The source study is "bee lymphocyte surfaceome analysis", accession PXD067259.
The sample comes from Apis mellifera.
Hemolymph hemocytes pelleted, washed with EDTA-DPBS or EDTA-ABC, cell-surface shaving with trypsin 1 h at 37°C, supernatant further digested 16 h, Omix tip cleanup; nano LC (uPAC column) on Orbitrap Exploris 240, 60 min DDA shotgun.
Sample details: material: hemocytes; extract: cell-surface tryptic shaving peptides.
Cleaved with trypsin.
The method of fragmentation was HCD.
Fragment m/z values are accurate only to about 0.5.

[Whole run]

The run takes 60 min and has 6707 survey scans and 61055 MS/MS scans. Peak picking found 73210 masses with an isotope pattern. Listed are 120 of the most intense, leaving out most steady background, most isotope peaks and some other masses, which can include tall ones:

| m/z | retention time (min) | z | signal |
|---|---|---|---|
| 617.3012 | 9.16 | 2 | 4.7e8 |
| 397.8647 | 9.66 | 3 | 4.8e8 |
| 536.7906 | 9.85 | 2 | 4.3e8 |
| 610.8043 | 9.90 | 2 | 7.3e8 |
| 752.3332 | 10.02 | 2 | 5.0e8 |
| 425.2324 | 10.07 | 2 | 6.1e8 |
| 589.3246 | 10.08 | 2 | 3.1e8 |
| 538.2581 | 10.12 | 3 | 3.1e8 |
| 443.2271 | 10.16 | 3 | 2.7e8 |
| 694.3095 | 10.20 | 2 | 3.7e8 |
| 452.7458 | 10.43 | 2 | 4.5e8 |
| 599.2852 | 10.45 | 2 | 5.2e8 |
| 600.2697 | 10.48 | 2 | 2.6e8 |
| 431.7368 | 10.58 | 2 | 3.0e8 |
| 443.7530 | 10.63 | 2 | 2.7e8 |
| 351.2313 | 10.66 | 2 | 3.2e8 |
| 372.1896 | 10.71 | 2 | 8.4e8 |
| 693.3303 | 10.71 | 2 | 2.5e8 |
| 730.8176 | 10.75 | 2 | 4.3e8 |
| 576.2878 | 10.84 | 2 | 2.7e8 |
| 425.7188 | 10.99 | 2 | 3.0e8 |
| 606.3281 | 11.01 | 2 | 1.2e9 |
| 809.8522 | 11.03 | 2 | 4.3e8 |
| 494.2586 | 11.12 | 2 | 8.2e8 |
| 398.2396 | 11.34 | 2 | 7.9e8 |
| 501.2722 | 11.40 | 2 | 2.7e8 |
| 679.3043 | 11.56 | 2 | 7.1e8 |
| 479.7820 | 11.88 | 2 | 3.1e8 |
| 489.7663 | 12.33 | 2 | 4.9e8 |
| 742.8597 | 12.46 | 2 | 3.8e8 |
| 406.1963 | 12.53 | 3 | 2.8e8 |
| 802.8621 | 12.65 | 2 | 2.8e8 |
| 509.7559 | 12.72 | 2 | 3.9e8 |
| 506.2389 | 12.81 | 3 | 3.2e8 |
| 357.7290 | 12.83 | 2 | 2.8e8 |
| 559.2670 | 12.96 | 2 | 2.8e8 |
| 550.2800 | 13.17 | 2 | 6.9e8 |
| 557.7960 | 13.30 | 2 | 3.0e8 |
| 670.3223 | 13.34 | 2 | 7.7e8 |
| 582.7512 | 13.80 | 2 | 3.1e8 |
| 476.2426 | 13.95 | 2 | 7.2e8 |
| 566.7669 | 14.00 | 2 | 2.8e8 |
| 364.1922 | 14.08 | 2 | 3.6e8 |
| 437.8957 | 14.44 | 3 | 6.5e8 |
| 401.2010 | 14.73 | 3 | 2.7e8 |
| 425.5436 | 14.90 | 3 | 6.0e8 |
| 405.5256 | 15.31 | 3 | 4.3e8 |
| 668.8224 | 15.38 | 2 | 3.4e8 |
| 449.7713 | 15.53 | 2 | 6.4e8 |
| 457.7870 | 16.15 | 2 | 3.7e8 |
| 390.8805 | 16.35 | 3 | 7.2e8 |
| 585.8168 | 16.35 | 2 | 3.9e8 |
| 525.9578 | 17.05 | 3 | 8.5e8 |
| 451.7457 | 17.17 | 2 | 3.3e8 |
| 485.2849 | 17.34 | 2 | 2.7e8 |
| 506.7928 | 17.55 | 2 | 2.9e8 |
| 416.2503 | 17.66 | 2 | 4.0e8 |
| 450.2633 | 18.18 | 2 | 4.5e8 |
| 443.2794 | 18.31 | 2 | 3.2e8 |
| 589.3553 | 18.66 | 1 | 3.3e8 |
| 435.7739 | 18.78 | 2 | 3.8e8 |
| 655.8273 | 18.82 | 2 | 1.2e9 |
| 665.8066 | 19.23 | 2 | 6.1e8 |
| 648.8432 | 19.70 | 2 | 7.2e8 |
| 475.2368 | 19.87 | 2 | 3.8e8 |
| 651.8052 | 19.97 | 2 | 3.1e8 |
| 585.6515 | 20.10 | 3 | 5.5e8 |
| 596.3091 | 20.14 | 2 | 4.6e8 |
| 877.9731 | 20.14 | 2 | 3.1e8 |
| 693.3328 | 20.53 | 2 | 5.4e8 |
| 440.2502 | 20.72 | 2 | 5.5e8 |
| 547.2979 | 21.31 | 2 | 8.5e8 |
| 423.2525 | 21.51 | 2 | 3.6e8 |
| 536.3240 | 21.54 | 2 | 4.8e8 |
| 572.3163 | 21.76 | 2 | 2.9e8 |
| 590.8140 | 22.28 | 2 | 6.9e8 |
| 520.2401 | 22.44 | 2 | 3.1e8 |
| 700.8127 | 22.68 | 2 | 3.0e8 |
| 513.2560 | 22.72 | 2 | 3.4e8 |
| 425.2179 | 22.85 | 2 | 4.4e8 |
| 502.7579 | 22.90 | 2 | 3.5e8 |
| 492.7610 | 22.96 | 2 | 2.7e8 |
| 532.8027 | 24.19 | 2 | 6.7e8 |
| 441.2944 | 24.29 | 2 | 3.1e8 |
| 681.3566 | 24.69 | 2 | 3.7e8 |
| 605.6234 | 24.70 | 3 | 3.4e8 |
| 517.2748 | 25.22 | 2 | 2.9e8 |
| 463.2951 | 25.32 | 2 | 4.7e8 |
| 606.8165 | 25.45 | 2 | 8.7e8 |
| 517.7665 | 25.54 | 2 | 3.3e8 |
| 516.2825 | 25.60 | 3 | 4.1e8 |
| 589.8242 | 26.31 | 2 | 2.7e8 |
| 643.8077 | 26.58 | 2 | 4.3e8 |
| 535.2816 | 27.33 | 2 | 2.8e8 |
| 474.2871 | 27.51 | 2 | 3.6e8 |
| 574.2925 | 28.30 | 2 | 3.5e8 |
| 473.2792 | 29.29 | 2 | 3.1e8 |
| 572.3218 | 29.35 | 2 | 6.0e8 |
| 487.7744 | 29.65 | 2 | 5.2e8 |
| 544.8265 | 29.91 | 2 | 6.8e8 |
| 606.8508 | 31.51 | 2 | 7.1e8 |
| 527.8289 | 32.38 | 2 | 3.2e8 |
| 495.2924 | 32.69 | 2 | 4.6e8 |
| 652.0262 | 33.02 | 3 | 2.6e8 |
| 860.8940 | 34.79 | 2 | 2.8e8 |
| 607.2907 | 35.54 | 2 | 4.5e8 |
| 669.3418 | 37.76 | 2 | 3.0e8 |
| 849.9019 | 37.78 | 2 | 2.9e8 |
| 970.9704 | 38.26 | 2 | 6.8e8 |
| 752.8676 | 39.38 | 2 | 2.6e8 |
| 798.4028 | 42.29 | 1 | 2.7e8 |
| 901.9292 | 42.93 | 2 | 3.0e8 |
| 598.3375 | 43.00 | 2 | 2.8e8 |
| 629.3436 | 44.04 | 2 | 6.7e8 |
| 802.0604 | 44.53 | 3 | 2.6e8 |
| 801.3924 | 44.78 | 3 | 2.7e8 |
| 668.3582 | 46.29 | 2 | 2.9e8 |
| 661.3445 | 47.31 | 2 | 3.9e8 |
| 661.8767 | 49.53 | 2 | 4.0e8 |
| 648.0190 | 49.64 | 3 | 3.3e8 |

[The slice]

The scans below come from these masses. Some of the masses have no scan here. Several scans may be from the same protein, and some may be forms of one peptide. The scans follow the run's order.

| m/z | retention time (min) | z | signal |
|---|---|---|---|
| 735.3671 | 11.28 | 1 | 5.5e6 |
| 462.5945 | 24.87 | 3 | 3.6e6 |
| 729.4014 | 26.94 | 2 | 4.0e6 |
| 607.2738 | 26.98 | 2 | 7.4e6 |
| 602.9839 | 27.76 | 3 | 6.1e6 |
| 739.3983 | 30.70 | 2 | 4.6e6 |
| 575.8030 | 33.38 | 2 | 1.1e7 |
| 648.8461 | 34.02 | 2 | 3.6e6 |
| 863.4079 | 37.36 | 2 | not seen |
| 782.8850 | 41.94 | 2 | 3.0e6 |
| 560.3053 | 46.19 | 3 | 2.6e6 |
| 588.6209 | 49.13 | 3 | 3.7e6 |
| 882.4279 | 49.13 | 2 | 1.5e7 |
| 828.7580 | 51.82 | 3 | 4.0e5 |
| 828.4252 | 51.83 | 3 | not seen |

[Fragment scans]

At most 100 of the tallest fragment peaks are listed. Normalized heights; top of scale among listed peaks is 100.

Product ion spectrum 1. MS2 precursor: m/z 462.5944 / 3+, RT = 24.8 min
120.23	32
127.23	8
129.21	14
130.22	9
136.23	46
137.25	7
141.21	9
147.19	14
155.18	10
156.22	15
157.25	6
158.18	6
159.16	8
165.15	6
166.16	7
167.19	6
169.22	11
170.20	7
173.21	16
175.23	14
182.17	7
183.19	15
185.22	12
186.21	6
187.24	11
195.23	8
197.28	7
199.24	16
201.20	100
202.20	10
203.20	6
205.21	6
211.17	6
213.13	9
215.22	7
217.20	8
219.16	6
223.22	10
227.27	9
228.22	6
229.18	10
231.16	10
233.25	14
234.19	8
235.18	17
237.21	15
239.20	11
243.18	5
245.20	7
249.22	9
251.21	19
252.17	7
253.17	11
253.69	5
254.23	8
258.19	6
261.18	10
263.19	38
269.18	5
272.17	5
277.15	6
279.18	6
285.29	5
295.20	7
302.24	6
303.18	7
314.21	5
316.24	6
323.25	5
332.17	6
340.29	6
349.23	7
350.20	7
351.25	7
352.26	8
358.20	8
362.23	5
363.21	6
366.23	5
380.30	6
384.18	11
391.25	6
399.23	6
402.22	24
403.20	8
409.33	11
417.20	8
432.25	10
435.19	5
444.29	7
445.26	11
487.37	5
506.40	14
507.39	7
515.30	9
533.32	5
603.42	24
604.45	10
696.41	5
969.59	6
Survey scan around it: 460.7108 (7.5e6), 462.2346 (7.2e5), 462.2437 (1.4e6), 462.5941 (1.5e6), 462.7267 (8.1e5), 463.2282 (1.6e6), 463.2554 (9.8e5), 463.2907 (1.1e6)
Peptide call: VYGPPVGLPPPHR (99%)
Assigned peaks: 136.23 -> immonium Y; 263.19 -> b_2+; 603.42 -> y_5+; 235.18 -> a_2+; 506.40 -> y_4+; 175.23 -> y_1+; 409.33 -> y_3+; 604.45 -> y_5+ isotope; 417.20 -> b_4+; 245.20 -> b_2-H2O+; 295.20 -> y_2-NH3+; 399.23 -> b_4-H2O+; 969.59 -> y_9+

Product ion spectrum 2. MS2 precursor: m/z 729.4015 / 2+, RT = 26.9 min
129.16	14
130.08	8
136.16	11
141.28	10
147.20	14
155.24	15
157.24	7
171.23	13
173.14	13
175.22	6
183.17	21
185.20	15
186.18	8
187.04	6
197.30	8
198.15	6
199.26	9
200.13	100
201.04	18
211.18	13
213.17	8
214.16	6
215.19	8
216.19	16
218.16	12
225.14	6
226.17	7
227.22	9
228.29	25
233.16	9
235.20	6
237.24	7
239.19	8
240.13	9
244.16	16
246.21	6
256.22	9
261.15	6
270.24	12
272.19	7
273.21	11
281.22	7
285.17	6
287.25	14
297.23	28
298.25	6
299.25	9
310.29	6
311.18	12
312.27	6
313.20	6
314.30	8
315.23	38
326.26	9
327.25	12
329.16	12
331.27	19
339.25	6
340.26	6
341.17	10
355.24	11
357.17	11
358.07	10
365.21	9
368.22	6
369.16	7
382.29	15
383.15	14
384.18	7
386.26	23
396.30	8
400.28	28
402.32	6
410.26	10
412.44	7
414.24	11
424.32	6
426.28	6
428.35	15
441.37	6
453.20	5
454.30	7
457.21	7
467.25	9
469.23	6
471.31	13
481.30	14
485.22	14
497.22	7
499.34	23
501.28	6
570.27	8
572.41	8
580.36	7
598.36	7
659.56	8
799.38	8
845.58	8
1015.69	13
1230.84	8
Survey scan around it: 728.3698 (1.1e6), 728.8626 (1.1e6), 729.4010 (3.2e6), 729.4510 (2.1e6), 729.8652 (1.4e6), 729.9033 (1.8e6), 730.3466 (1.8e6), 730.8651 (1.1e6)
Peptide call: NISQGLADNTIIAK (99%)
Assigned peaks: 200.13 -> a_2+; 315.23 -> b_3+; 297.23 -> b_3-H2O+; 228.29 -> b_2+; 331.27 -> y_3+; 147.20 -> y_1+; 287.25 -> a_3+; 129.16 -> y_1-H2O+; 1015.69 -> y_10+; 211.18 -> b_2-NH3+; 218.16 -> y_2+; 845.58 -> y_8+; 799.38 -> b_8+; 572.41 -> y_11++; 1230.84 -> y_12+; 314.30 -> y_3-NH3+; 659.56 -> y_6+; 313.20 -> y_3-H2O+

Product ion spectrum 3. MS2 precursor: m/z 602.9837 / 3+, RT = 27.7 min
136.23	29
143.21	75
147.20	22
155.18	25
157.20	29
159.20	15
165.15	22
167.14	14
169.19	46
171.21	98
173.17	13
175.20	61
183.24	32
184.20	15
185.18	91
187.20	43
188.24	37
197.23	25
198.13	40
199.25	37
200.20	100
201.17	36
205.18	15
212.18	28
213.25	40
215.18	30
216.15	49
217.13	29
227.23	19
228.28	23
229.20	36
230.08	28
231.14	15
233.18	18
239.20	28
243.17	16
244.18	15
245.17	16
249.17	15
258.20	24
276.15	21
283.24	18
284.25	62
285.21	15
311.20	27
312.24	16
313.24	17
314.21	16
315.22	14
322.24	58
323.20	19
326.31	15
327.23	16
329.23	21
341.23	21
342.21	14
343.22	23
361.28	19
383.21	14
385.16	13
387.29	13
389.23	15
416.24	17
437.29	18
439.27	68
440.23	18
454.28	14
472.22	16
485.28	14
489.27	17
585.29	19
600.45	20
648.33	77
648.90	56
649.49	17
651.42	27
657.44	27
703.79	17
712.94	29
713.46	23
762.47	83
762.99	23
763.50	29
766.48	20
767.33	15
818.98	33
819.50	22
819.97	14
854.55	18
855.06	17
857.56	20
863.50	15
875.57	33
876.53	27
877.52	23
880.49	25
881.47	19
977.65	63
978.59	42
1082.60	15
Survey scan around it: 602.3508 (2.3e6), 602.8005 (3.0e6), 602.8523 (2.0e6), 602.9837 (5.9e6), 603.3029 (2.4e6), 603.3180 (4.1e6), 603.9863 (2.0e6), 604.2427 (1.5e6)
Peptide call: VALVEPVYERPDTYR (95%)
Assigned peaks: 171.21 -> b_2+; 762.47 -> y_12++; 648.33 -> y_10++; 143.21 -> a_2+; 439.27 -> y_3+; 284.25 -> b_3+; 175.20 -> y_1+; 818.98 -> y_13++; 136.23 -> immonium Y; 157.20 -> y_1-H2O+; 712.94 -> y_11++; 651.42 -> y_5+; 854.55 -> y_14++; 440.23 -> y_3+ isotope; 383.21 -> b_4+

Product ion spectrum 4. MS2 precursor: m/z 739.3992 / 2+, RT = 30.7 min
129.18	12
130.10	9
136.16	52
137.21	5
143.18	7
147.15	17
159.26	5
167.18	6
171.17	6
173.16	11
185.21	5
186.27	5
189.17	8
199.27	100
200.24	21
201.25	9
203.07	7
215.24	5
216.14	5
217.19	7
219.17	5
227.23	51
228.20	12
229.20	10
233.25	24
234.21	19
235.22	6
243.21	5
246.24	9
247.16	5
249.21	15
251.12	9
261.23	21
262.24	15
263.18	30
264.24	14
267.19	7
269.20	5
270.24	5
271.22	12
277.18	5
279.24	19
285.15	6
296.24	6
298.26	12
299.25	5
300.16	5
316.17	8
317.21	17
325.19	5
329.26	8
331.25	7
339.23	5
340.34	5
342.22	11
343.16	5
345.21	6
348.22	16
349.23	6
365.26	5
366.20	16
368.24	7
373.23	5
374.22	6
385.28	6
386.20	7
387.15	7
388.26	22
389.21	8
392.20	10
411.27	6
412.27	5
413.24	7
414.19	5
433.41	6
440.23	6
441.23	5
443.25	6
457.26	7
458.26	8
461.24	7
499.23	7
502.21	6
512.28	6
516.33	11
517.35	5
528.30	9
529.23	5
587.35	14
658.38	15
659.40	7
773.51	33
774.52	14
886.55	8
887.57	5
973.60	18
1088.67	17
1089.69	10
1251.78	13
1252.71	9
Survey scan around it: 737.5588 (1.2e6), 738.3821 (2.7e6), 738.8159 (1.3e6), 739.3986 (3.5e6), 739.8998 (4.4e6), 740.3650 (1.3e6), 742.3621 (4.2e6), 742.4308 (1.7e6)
Peptide call: ILYDSIDAAQAAVK (99%)
Assigned peaks: 199.27 -> a_2+; 136.16 -> immonium Y; 227.23 -> b_2+; 773.51 -> y_8+; 388.26 -> y_4+; 973.60 -> y_10+; 147.15 -> y_1+; 1088.67 -> y_11+; 317.21 -> y_3+; 658.38 -> y_7+; 774.52 -> y_8+ isotope; 587.35 -> y_6+; 1251.78 -> y_12+; 129.18 -> y_1-H2O+; 516.33 -> y_5+; 1089.69 -> y_11+ isotope; 1252.71 -> y_12+ isotope; 246.24 -> y_2+; 886.55 -> y_9+; 389.21 -> y_4+ isotope; 499.23 -> y_5-NH3+; 659.40 -> y_7+ isotope; 887.57 -> y_9+ isotope; 517.35 -> y_5+ isotope

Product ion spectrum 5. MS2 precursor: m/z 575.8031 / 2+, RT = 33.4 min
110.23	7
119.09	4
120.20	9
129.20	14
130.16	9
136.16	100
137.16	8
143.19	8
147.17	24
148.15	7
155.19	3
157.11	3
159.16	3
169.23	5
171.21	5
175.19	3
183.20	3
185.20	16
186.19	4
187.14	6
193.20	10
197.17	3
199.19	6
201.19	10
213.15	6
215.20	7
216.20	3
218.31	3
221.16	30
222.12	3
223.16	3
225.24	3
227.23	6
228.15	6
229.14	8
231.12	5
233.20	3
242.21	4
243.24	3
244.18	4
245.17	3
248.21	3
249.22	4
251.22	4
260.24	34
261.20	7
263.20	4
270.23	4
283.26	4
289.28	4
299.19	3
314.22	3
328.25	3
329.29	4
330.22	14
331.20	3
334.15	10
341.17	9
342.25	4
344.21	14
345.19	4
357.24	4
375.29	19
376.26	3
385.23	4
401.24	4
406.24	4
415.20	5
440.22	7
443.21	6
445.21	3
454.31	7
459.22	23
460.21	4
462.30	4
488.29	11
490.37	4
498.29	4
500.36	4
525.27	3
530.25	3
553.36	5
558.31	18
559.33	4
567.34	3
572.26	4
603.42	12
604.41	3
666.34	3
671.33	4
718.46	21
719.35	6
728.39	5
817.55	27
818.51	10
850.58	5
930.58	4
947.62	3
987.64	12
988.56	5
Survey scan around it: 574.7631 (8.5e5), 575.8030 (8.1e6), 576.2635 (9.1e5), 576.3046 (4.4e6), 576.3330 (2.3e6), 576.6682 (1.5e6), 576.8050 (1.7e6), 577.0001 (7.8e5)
Peptide call: YGIVDDIDIK (99%)
Assigned peaks: 260.24 -> y_2+; 221.16 -> b_2+; 817.55 -> y_7+; 147.17 -> y_1+; 718.46 -> y_6+; 375.29 -> y_3+; 129.20 -> y_1-H2O+; 603.42 -> y_5+; 987.64 -> y_9+; 488.29 -> y_4+; 193.20 -> a_2+; 334.15 -> b_3+; 818.51 -> y_7+ isotope; 719.35 -> y_6+ isotope; 415.20 -> b_4-H2O+; 988.56 -> y_9+ isotope; 242.21 -> y_2-H2O+; 930.58 -> y_8+; 357.24 -> y_3-H2O+; 376.26 -> y_3+ isotope; 604.41 -> y_5+ isotope

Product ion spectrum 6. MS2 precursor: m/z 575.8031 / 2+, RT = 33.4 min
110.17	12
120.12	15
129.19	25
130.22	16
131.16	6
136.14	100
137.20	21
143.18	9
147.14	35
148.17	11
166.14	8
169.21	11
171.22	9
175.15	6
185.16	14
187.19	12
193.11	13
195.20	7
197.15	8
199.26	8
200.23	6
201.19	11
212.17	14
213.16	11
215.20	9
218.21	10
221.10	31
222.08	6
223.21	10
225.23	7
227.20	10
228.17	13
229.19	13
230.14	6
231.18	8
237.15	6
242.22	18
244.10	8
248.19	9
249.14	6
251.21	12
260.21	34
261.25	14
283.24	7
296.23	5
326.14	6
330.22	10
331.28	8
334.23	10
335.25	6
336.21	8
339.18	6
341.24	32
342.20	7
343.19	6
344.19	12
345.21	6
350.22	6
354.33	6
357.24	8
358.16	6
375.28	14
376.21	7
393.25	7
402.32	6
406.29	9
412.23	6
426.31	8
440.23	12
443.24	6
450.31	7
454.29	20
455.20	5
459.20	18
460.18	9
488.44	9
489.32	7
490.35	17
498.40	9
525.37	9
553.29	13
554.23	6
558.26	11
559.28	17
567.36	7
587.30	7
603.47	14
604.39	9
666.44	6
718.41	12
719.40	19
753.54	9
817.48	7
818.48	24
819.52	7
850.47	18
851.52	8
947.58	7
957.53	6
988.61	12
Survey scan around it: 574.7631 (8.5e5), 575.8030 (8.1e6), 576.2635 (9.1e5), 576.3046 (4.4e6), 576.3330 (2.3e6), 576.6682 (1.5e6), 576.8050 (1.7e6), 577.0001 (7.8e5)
Same precursor as scan 5 and at about the same time. The peaks in common include that scan's b_3+, y_1+, y_2+, y_3+, y_4+, y_5+, y_6+ and y_7+.
Peptide call: YGIVDDIDIK (99%)
Assigned peaks: 147.14 -> y_1+; 260.21 -> y_2+; 221.10 -> b_2+; 242.22 -> y_2-H2O+; 603.47 -> y_5+; 375.28 -> y_3+; 193.11 -> a_2+; 718.41 -> y_6+; 334.23 -> b_3+; 488.44 -> y_4+; 357.24 -> y_3-H2O+; 817.48 -> y_7+

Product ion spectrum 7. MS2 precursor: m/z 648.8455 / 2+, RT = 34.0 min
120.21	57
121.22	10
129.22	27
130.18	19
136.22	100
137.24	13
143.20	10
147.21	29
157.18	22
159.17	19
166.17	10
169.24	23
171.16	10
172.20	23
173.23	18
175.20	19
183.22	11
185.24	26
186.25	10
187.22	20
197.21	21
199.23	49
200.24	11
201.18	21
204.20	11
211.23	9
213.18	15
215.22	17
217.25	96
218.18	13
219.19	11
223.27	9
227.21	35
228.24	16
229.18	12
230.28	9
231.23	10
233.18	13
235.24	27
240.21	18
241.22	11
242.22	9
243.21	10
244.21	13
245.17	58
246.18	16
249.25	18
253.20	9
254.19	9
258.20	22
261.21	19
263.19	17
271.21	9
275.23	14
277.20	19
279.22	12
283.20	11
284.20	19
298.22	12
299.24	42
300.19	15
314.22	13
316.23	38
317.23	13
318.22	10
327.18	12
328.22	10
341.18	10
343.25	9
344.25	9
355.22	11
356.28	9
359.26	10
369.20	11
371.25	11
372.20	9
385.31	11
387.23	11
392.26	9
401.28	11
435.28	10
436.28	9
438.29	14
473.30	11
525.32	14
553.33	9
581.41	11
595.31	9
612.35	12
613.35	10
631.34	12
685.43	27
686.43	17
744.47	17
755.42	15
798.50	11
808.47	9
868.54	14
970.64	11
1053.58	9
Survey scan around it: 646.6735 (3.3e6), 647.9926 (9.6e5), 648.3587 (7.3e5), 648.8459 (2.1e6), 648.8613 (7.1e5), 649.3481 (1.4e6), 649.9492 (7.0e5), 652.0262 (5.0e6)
Peptide call: MIAILTESYAGK (99%)
Assigned peaks: 136.22 -> immonium Y; 217.25 -> a_2+; 245.17 -> b_2+; 316.23 -> b_3+; 227.21 -> b_2-H2O+; 147.21 -> y_1+; 755.42 -> y_7+; 438.29 -> y_4+; 525.32 -> y_5+; 868.54 -> y_8+; 275.23 -> y_3+; 298.22 -> b_3-H2O+; 401.28 -> a_4+; 204.20 -> y_2+

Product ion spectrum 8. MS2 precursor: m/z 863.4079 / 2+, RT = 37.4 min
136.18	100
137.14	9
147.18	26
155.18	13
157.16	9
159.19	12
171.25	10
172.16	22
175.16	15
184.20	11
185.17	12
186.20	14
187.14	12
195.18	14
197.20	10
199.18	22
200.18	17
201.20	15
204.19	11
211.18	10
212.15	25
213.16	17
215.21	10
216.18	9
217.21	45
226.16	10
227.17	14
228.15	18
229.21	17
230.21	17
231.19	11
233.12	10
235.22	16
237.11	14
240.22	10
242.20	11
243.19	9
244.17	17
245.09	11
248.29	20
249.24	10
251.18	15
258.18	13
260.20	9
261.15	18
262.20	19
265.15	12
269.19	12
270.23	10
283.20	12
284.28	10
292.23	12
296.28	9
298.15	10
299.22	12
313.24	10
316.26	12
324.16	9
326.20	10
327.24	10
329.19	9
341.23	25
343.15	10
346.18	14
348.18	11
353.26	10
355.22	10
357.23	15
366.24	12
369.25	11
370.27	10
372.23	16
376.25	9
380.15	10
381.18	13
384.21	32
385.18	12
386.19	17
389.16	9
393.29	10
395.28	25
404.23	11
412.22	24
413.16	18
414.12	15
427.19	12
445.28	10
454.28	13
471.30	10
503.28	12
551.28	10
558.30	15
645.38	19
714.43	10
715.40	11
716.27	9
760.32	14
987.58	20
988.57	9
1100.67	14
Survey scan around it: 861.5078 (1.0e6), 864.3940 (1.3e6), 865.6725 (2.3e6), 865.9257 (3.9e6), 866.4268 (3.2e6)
Peptide call: GNNPNELNIDSYFTK (99%)
Assigned peaks: 136.18 -> immonium Y; 147.18 -> y_1+; 395.28 -> y_3+; 172.16 -> b_2+; 248.29 -> y_2+; 987.58 -> y_8+; 645.38 -> y_5+; 230.21 -> y_2-H2O+; 558.30 -> y_4+; 1100.67 -> y_9+; 155.18 -> b_2-NH3+; 258.18 -> a_3+; 269.19 -> b_3-NH3+; 366.24 -> b_4-NH3+; 355.22 -> a_4+; 988.57 -> y_8+ isotope

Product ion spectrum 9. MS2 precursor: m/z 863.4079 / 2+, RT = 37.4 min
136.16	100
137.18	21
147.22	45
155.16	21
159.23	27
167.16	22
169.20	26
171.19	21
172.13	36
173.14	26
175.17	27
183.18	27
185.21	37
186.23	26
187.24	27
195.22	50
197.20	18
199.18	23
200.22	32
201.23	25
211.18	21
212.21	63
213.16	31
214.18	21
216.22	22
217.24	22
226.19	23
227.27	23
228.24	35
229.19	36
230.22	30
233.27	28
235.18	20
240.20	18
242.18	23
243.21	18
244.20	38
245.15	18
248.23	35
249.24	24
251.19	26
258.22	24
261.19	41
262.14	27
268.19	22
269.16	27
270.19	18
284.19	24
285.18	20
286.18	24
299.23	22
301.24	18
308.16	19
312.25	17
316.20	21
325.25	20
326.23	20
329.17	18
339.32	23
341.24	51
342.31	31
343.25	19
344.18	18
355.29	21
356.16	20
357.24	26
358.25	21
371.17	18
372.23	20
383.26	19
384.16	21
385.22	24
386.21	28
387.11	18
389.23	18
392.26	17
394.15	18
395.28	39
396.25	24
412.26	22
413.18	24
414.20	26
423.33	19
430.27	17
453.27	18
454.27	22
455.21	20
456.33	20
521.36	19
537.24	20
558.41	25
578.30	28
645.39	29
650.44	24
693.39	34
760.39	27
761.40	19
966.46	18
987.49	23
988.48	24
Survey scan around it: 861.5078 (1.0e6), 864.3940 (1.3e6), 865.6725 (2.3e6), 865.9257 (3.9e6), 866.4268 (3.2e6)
Same precursor as scan 8 and at about the same time. Shared peaks include scan 8's b_2+, y_1+, y_2+, y_3+, y_4+, y_5+ and y_8+.
Peptide call: GNNPNELNIDSYFTK (99%)
Assigned peaks: 136.16 -> immonium Y; 147.22 -> y_1+; 395.28 -> y_3+; 172.13 -> b_2+; 248.23 -> y_2+; 645.39 -> y_5+; 269.16 -> b_3-NH3+; 760.39 -> y_6+; 558.41 -> y_4+; 286.18 -> b_3+; 258.22 -> a_3+; 987.49 -> y_8+; 268.19 -> b_3-H2O+; 155.16 -> b_2-NH3+; 383.26 -> b_4+; 966.46 -> b_9+

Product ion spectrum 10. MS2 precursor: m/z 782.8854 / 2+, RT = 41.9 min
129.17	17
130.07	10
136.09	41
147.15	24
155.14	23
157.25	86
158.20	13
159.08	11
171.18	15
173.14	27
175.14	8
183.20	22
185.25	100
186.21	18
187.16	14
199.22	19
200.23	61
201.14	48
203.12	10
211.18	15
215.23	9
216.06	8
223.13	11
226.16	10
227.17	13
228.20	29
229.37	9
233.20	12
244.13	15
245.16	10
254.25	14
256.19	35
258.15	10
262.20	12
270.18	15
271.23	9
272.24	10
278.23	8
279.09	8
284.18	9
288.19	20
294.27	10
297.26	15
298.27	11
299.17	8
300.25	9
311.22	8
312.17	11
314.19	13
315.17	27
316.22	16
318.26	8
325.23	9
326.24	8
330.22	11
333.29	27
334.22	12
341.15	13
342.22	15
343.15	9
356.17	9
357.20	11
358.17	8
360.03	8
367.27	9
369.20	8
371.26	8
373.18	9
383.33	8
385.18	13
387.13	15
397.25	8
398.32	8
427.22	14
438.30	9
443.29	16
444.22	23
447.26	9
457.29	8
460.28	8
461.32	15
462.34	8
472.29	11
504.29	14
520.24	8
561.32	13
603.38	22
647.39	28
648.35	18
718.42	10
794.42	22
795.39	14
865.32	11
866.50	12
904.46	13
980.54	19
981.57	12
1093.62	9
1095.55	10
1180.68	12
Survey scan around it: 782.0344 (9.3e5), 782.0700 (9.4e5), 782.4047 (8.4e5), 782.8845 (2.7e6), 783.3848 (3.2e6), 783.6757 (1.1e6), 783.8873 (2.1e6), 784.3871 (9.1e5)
Peptide call: ALAESLDAFGEQWK (99%)
Assigned peaks: 185.25 -> b_2+; 157.25 -> a_2+; 256.19 -> b_3+; 228.20 -> a_3+; 647.39 -> y_5+; 333.29 -> y_2+; 147.15 -> y_1+; 794.42 -> y_6+; 980.54 -> y_8+; 129.17 -> y_1-H2O+; 443.29 -> y_3-H2O+; 461.32 -> y_3+; 795.39 -> y_6+ isotope; 385.18 -> b_4+; 981.57 -> y_8+ isotope; 1180.68 -> y_10+; 472.29 -> b_5+; 1093.62 -> y_9+; 367.27 -> b_4-H2O+

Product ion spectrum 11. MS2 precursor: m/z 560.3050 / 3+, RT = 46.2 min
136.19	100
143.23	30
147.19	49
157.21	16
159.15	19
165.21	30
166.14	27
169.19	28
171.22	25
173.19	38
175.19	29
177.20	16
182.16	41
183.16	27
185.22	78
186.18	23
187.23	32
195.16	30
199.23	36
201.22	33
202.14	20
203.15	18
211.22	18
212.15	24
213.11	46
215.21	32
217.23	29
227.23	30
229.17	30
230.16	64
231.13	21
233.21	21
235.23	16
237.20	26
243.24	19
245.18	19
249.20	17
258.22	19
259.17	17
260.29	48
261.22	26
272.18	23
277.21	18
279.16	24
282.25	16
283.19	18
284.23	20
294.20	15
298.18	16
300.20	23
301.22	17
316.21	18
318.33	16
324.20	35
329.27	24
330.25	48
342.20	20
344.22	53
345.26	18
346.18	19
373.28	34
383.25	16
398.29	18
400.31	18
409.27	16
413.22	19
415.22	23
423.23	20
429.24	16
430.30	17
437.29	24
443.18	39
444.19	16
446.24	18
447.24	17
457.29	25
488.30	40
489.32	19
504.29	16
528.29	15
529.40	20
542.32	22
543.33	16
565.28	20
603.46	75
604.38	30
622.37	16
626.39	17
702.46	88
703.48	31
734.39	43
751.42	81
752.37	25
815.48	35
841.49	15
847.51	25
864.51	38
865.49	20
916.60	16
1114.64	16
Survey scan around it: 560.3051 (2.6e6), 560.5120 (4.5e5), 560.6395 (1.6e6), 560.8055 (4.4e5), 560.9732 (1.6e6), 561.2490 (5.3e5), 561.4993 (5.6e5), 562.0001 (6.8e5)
Peptide call: DNVVHGEILVDDLLK (99%)
Assigned peaks: 702.46 -> y_6+; 751.42 -> b_7+; 603.46 -> y_5+; 230.16 -> b_2+; 147.19 -> y_1+; 260.29 -> y_2+; 213.11 -> b_2-NH3+; 488.30 -> y_4+; 864.51 -> b_8+; 815.48 -> y_7+; 373.28 -> y_3+; 187.23 -> y_3++; 703.48 -> y_6+ isotope; 752.37 -> b_7+ isotope; 212.15 -> b_2-H2O+; 329.27 -> b_3+; 529.40 -> y_9++; 565.28 -> b_5+; 865.49 -> b_8+ isotope; 243.24 -> y_2-NH3+; 283.19 -> b_5++; 626.39 -> y_11++; 1114.64 -> y_10+; 622.37 -> b_6+

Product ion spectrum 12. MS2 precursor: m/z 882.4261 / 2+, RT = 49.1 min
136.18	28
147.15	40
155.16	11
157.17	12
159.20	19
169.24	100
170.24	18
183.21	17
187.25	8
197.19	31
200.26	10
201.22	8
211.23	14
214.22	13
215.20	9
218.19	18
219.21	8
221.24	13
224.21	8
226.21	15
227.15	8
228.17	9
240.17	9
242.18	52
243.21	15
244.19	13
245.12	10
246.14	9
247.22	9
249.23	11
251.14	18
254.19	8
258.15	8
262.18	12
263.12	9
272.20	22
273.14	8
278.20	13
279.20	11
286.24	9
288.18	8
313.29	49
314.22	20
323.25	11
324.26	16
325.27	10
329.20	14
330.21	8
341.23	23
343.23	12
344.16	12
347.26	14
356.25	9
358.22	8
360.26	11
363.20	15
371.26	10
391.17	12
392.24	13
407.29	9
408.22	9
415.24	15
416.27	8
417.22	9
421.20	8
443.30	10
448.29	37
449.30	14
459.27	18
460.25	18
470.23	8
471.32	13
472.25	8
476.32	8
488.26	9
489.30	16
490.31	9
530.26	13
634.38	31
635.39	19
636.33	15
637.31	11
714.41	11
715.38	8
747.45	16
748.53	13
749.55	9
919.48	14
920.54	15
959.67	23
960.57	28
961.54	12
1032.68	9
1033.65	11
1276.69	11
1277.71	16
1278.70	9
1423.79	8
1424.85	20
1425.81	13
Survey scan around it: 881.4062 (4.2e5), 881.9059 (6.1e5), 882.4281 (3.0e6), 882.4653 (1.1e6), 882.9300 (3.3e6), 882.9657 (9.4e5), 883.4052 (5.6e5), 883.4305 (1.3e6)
Peptide call: SGPVFDELGDIWTEAK (99%)
Assigned peaks: 242.18 -> b_3+; 313.29 -> a_4+; 147.15 -> y_1+; 448.29 -> y_4+; 634.38 -> y_5+; 341.23 -> b_4+; 159.20 -> immonium W; 460.25 -> a_5+ or y_8++; 218.19 -> y_2+; 747.45 -> y_6+; 449.30 -> y_4+ isotope; 919.48 -> y_8+; 329.20 -> y_3-H2O+; 347.26 -> y_3+; 214.22 -> a_3+; 323.25 -> b_4-H2O+; 1276.69 -> y_11+; 714.41 -> b_7-H2O+; 488.26 -> b_5+; 1032.68 -> y_9+; 224.21 -> b_3-H2O+; 470.23 -> b_5-H2O+; 1423.79 -> y_12+

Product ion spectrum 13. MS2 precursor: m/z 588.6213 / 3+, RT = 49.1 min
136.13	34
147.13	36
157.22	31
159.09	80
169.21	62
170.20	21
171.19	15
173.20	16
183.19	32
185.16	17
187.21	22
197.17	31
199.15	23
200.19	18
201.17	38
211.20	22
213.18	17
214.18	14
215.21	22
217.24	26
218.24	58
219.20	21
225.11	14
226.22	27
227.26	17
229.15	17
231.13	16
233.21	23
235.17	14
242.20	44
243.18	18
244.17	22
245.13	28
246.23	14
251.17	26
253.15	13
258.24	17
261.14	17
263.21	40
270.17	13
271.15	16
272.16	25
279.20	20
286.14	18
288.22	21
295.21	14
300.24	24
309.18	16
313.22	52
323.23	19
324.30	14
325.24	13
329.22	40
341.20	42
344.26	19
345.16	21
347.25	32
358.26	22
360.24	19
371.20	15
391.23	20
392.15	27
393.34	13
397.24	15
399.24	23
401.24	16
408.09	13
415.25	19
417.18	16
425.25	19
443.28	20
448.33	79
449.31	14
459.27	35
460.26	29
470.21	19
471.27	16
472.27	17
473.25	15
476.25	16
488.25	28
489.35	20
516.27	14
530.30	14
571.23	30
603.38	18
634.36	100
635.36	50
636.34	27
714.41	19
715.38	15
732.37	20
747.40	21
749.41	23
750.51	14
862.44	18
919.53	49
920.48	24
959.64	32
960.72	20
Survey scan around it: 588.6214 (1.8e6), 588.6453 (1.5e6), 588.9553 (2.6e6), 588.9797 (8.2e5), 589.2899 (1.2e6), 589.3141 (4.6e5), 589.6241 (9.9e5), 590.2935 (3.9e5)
The same neutral mass as scan 12, at another charge and at about the same time. Shared peaks include scan 12's b_5+, y_1+, y_2+, y_3+, y_4+, y_5+, y_6+ and y_8+.
Peptide call: SGPVFDELGDIWTEAK (99%)
Assigned peaks: 634.36 -> y_5+; 159.09 -> immonium W; 448.33 -> y_4+; 218.24 -> y_2+; 635.36 -> y_5+ isotope; 919.53 -> y_8+; 242.20 -> b_3+; 341.20 -> b_4+; 147.13 -> y_1+; 347.25 -> y_3+; 488.25 -> b_5+; 920.48 -> y_8+ isotope; 747.40 -> y_6+; 732.37 -> b_7+; 323.23 -> b_4-H2O+; 603.38 -> b_6+; 862.44 -> y_7+; 449.31 -> y_4+ isotope

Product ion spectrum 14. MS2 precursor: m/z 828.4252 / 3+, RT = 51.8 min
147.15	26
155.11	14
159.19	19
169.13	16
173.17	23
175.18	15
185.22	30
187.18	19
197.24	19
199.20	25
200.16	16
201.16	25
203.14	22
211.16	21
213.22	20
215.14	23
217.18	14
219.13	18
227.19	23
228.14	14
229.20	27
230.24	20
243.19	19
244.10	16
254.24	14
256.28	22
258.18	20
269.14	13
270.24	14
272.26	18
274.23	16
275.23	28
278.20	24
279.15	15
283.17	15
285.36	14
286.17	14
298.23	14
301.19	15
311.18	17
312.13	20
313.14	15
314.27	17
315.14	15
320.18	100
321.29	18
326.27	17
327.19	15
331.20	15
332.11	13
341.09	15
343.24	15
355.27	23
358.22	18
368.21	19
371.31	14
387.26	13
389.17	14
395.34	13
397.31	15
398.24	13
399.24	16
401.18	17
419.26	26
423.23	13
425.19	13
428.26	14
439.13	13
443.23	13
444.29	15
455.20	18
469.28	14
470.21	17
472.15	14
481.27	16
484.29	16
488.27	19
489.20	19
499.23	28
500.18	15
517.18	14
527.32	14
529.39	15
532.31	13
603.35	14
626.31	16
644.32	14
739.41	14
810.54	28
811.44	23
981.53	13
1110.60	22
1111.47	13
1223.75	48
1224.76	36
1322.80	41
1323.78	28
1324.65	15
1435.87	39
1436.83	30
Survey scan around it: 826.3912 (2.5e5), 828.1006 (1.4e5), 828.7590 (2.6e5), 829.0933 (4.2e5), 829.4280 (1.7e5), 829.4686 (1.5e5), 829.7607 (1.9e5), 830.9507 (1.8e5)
Peptide call: DGFVMGEGAAILVLEELNHALER (99%)
Assigned peaks: 320.18 -> b_3+; 1223.75 -> y_10+; 1322.80 -> y_11+; 1435.87 -> y_12+; 1224.76 -> y_10+ isotope; 1436.83 -> y_12+ isotope; 1323.78 -> y_11+ isotope; 810.54 -> y_14++; 419.26 -> b_4+; 173.17 -> b_2+; 1110.60 -> y_9+; 488.27 -> y_4+; 175.18 -> y_1+; 739.41 -> y_6+; 286.17 -> y_2-H2O+; 155.11 -> b_2-H2O+; 981.53 -> y_8+; 1111.47 -> y_9+ isotope; 532.31 -> b_5-H2O+

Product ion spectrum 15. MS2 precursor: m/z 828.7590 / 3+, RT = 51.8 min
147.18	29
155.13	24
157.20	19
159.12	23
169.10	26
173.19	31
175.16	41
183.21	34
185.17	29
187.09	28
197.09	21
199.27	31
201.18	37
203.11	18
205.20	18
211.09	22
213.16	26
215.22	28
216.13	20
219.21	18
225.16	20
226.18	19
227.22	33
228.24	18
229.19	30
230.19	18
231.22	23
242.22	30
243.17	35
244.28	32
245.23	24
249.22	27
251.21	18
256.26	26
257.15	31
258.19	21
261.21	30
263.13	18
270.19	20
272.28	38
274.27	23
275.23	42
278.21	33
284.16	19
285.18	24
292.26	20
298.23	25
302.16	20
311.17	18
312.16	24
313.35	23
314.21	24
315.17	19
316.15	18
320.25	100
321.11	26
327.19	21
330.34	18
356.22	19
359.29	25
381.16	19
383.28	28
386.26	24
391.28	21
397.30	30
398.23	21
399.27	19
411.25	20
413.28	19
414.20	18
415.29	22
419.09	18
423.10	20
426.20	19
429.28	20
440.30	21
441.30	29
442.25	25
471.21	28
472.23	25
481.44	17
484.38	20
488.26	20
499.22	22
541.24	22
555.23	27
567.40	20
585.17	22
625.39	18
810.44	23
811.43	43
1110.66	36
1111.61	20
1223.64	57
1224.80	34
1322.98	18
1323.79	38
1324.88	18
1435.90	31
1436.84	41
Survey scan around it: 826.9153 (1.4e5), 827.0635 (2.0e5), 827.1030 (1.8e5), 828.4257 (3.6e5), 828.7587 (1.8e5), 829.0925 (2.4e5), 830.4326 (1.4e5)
Peptide call: DGFVMGEGAAILVLEELNHALER picked at isotope +1 (99%)
Assigned peaks: 320.25 -> b_3+; 1223.64 -> y_10+; 175.16 -> y_1+; 1110.66 -> y_9+; 1224.80 -> y_10+ isotope; 173.19 -> b_2+; 1435.90 -> y_12+; 155.13 -> b_2-H2O+; 391.28 -> a_4+; 302.16 -> b_3-H2O+; 488.26 -> y_4+; 1111.61 -> y_9+ isotope; 292.26 -> a_3+; 157.20 -> y_1-H2O+; 625.39 -> y_5+

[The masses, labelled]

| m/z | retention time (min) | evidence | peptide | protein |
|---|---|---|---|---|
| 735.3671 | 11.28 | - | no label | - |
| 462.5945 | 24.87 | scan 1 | VYGPPVGLPPPHR | RNA-binding protein spenito isoform X1 (A0A7M7GJM3) |
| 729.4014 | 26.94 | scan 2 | NISQGLADNTIIAK | threonine--tRNA ligase (A0A7M7MM36) |
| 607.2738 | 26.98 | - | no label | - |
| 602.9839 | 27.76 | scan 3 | VALVEPVYERPDTYR | RNA-binding protein spenito isoform X1 (A0A7M7GJM3) |
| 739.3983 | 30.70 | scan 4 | ILYDSIDAAQAAVK | RNA-binding protein spenito isoform X1 (A0A7M7GJM3) |
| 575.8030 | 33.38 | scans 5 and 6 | YGIVDDIDIK | RNA-binding protein spenito isoform X1 (A0A7M7GJM3) |
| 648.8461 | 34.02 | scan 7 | MIAILTESYAGK | threonine--tRNA ligase (A0A7M7MM36) |
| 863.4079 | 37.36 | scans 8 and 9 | GNNPNELNIDSYFTK | 3-oxoacyl-[acyl-carrier-protein] synthase (A0A7M7R8M7) |
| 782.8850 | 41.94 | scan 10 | ALAESLDAFGEQWK | threonine--tRNA ligase (A0A7M7MM36) |
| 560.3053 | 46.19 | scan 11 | DNVVHGEILVDDLLK | threonine--tRNA ligase (A0A7M7MM36) |
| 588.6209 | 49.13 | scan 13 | SGPVFDELGDIWTEAK | DNA ligase 1 (A0A7M7R9R4) |
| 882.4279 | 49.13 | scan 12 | SGPVFDELGDIWTEAK | DNA ligase 1 (A0A7M7R9R4) |
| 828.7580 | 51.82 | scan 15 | DGFVMGEGAAILVLEELNHALER picked at isotope +1 | 3-oxoacyl-[acyl-carrier-protein] synthase (A0A7M7R8M7) |
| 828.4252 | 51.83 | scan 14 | DGFVMGEGAAILVLEELNHALER | 3-oxoacyl-[acyl-carrier-protein] synthase (A0A7M7R8M7) |

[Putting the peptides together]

- Scans 1, 3, 4, 5 and 6: 4 peptides of RNA-binding protein spenito isoform X1 (552467, A0A7M7GJM3). These scans cover residues 173-187, 220-232, 331-340 and 429-442 of its 771 residues.
- Scans 2, 7, 10 and 11: 4 peptides of threonine--tRNA ligase (412200, A0A7M7MM36). These scans cover residues 104-117, 514-527, 595-606 and 687-701 of its 718 residues.
- Scans 8, 9, 14 and 15: 2 peptides of 3-oxoacyl-[acyl-carrier-protein] synthase (413655, A0A7M7R8M7). These scans cover residues 73-87 and 251-273 of its 440 residues.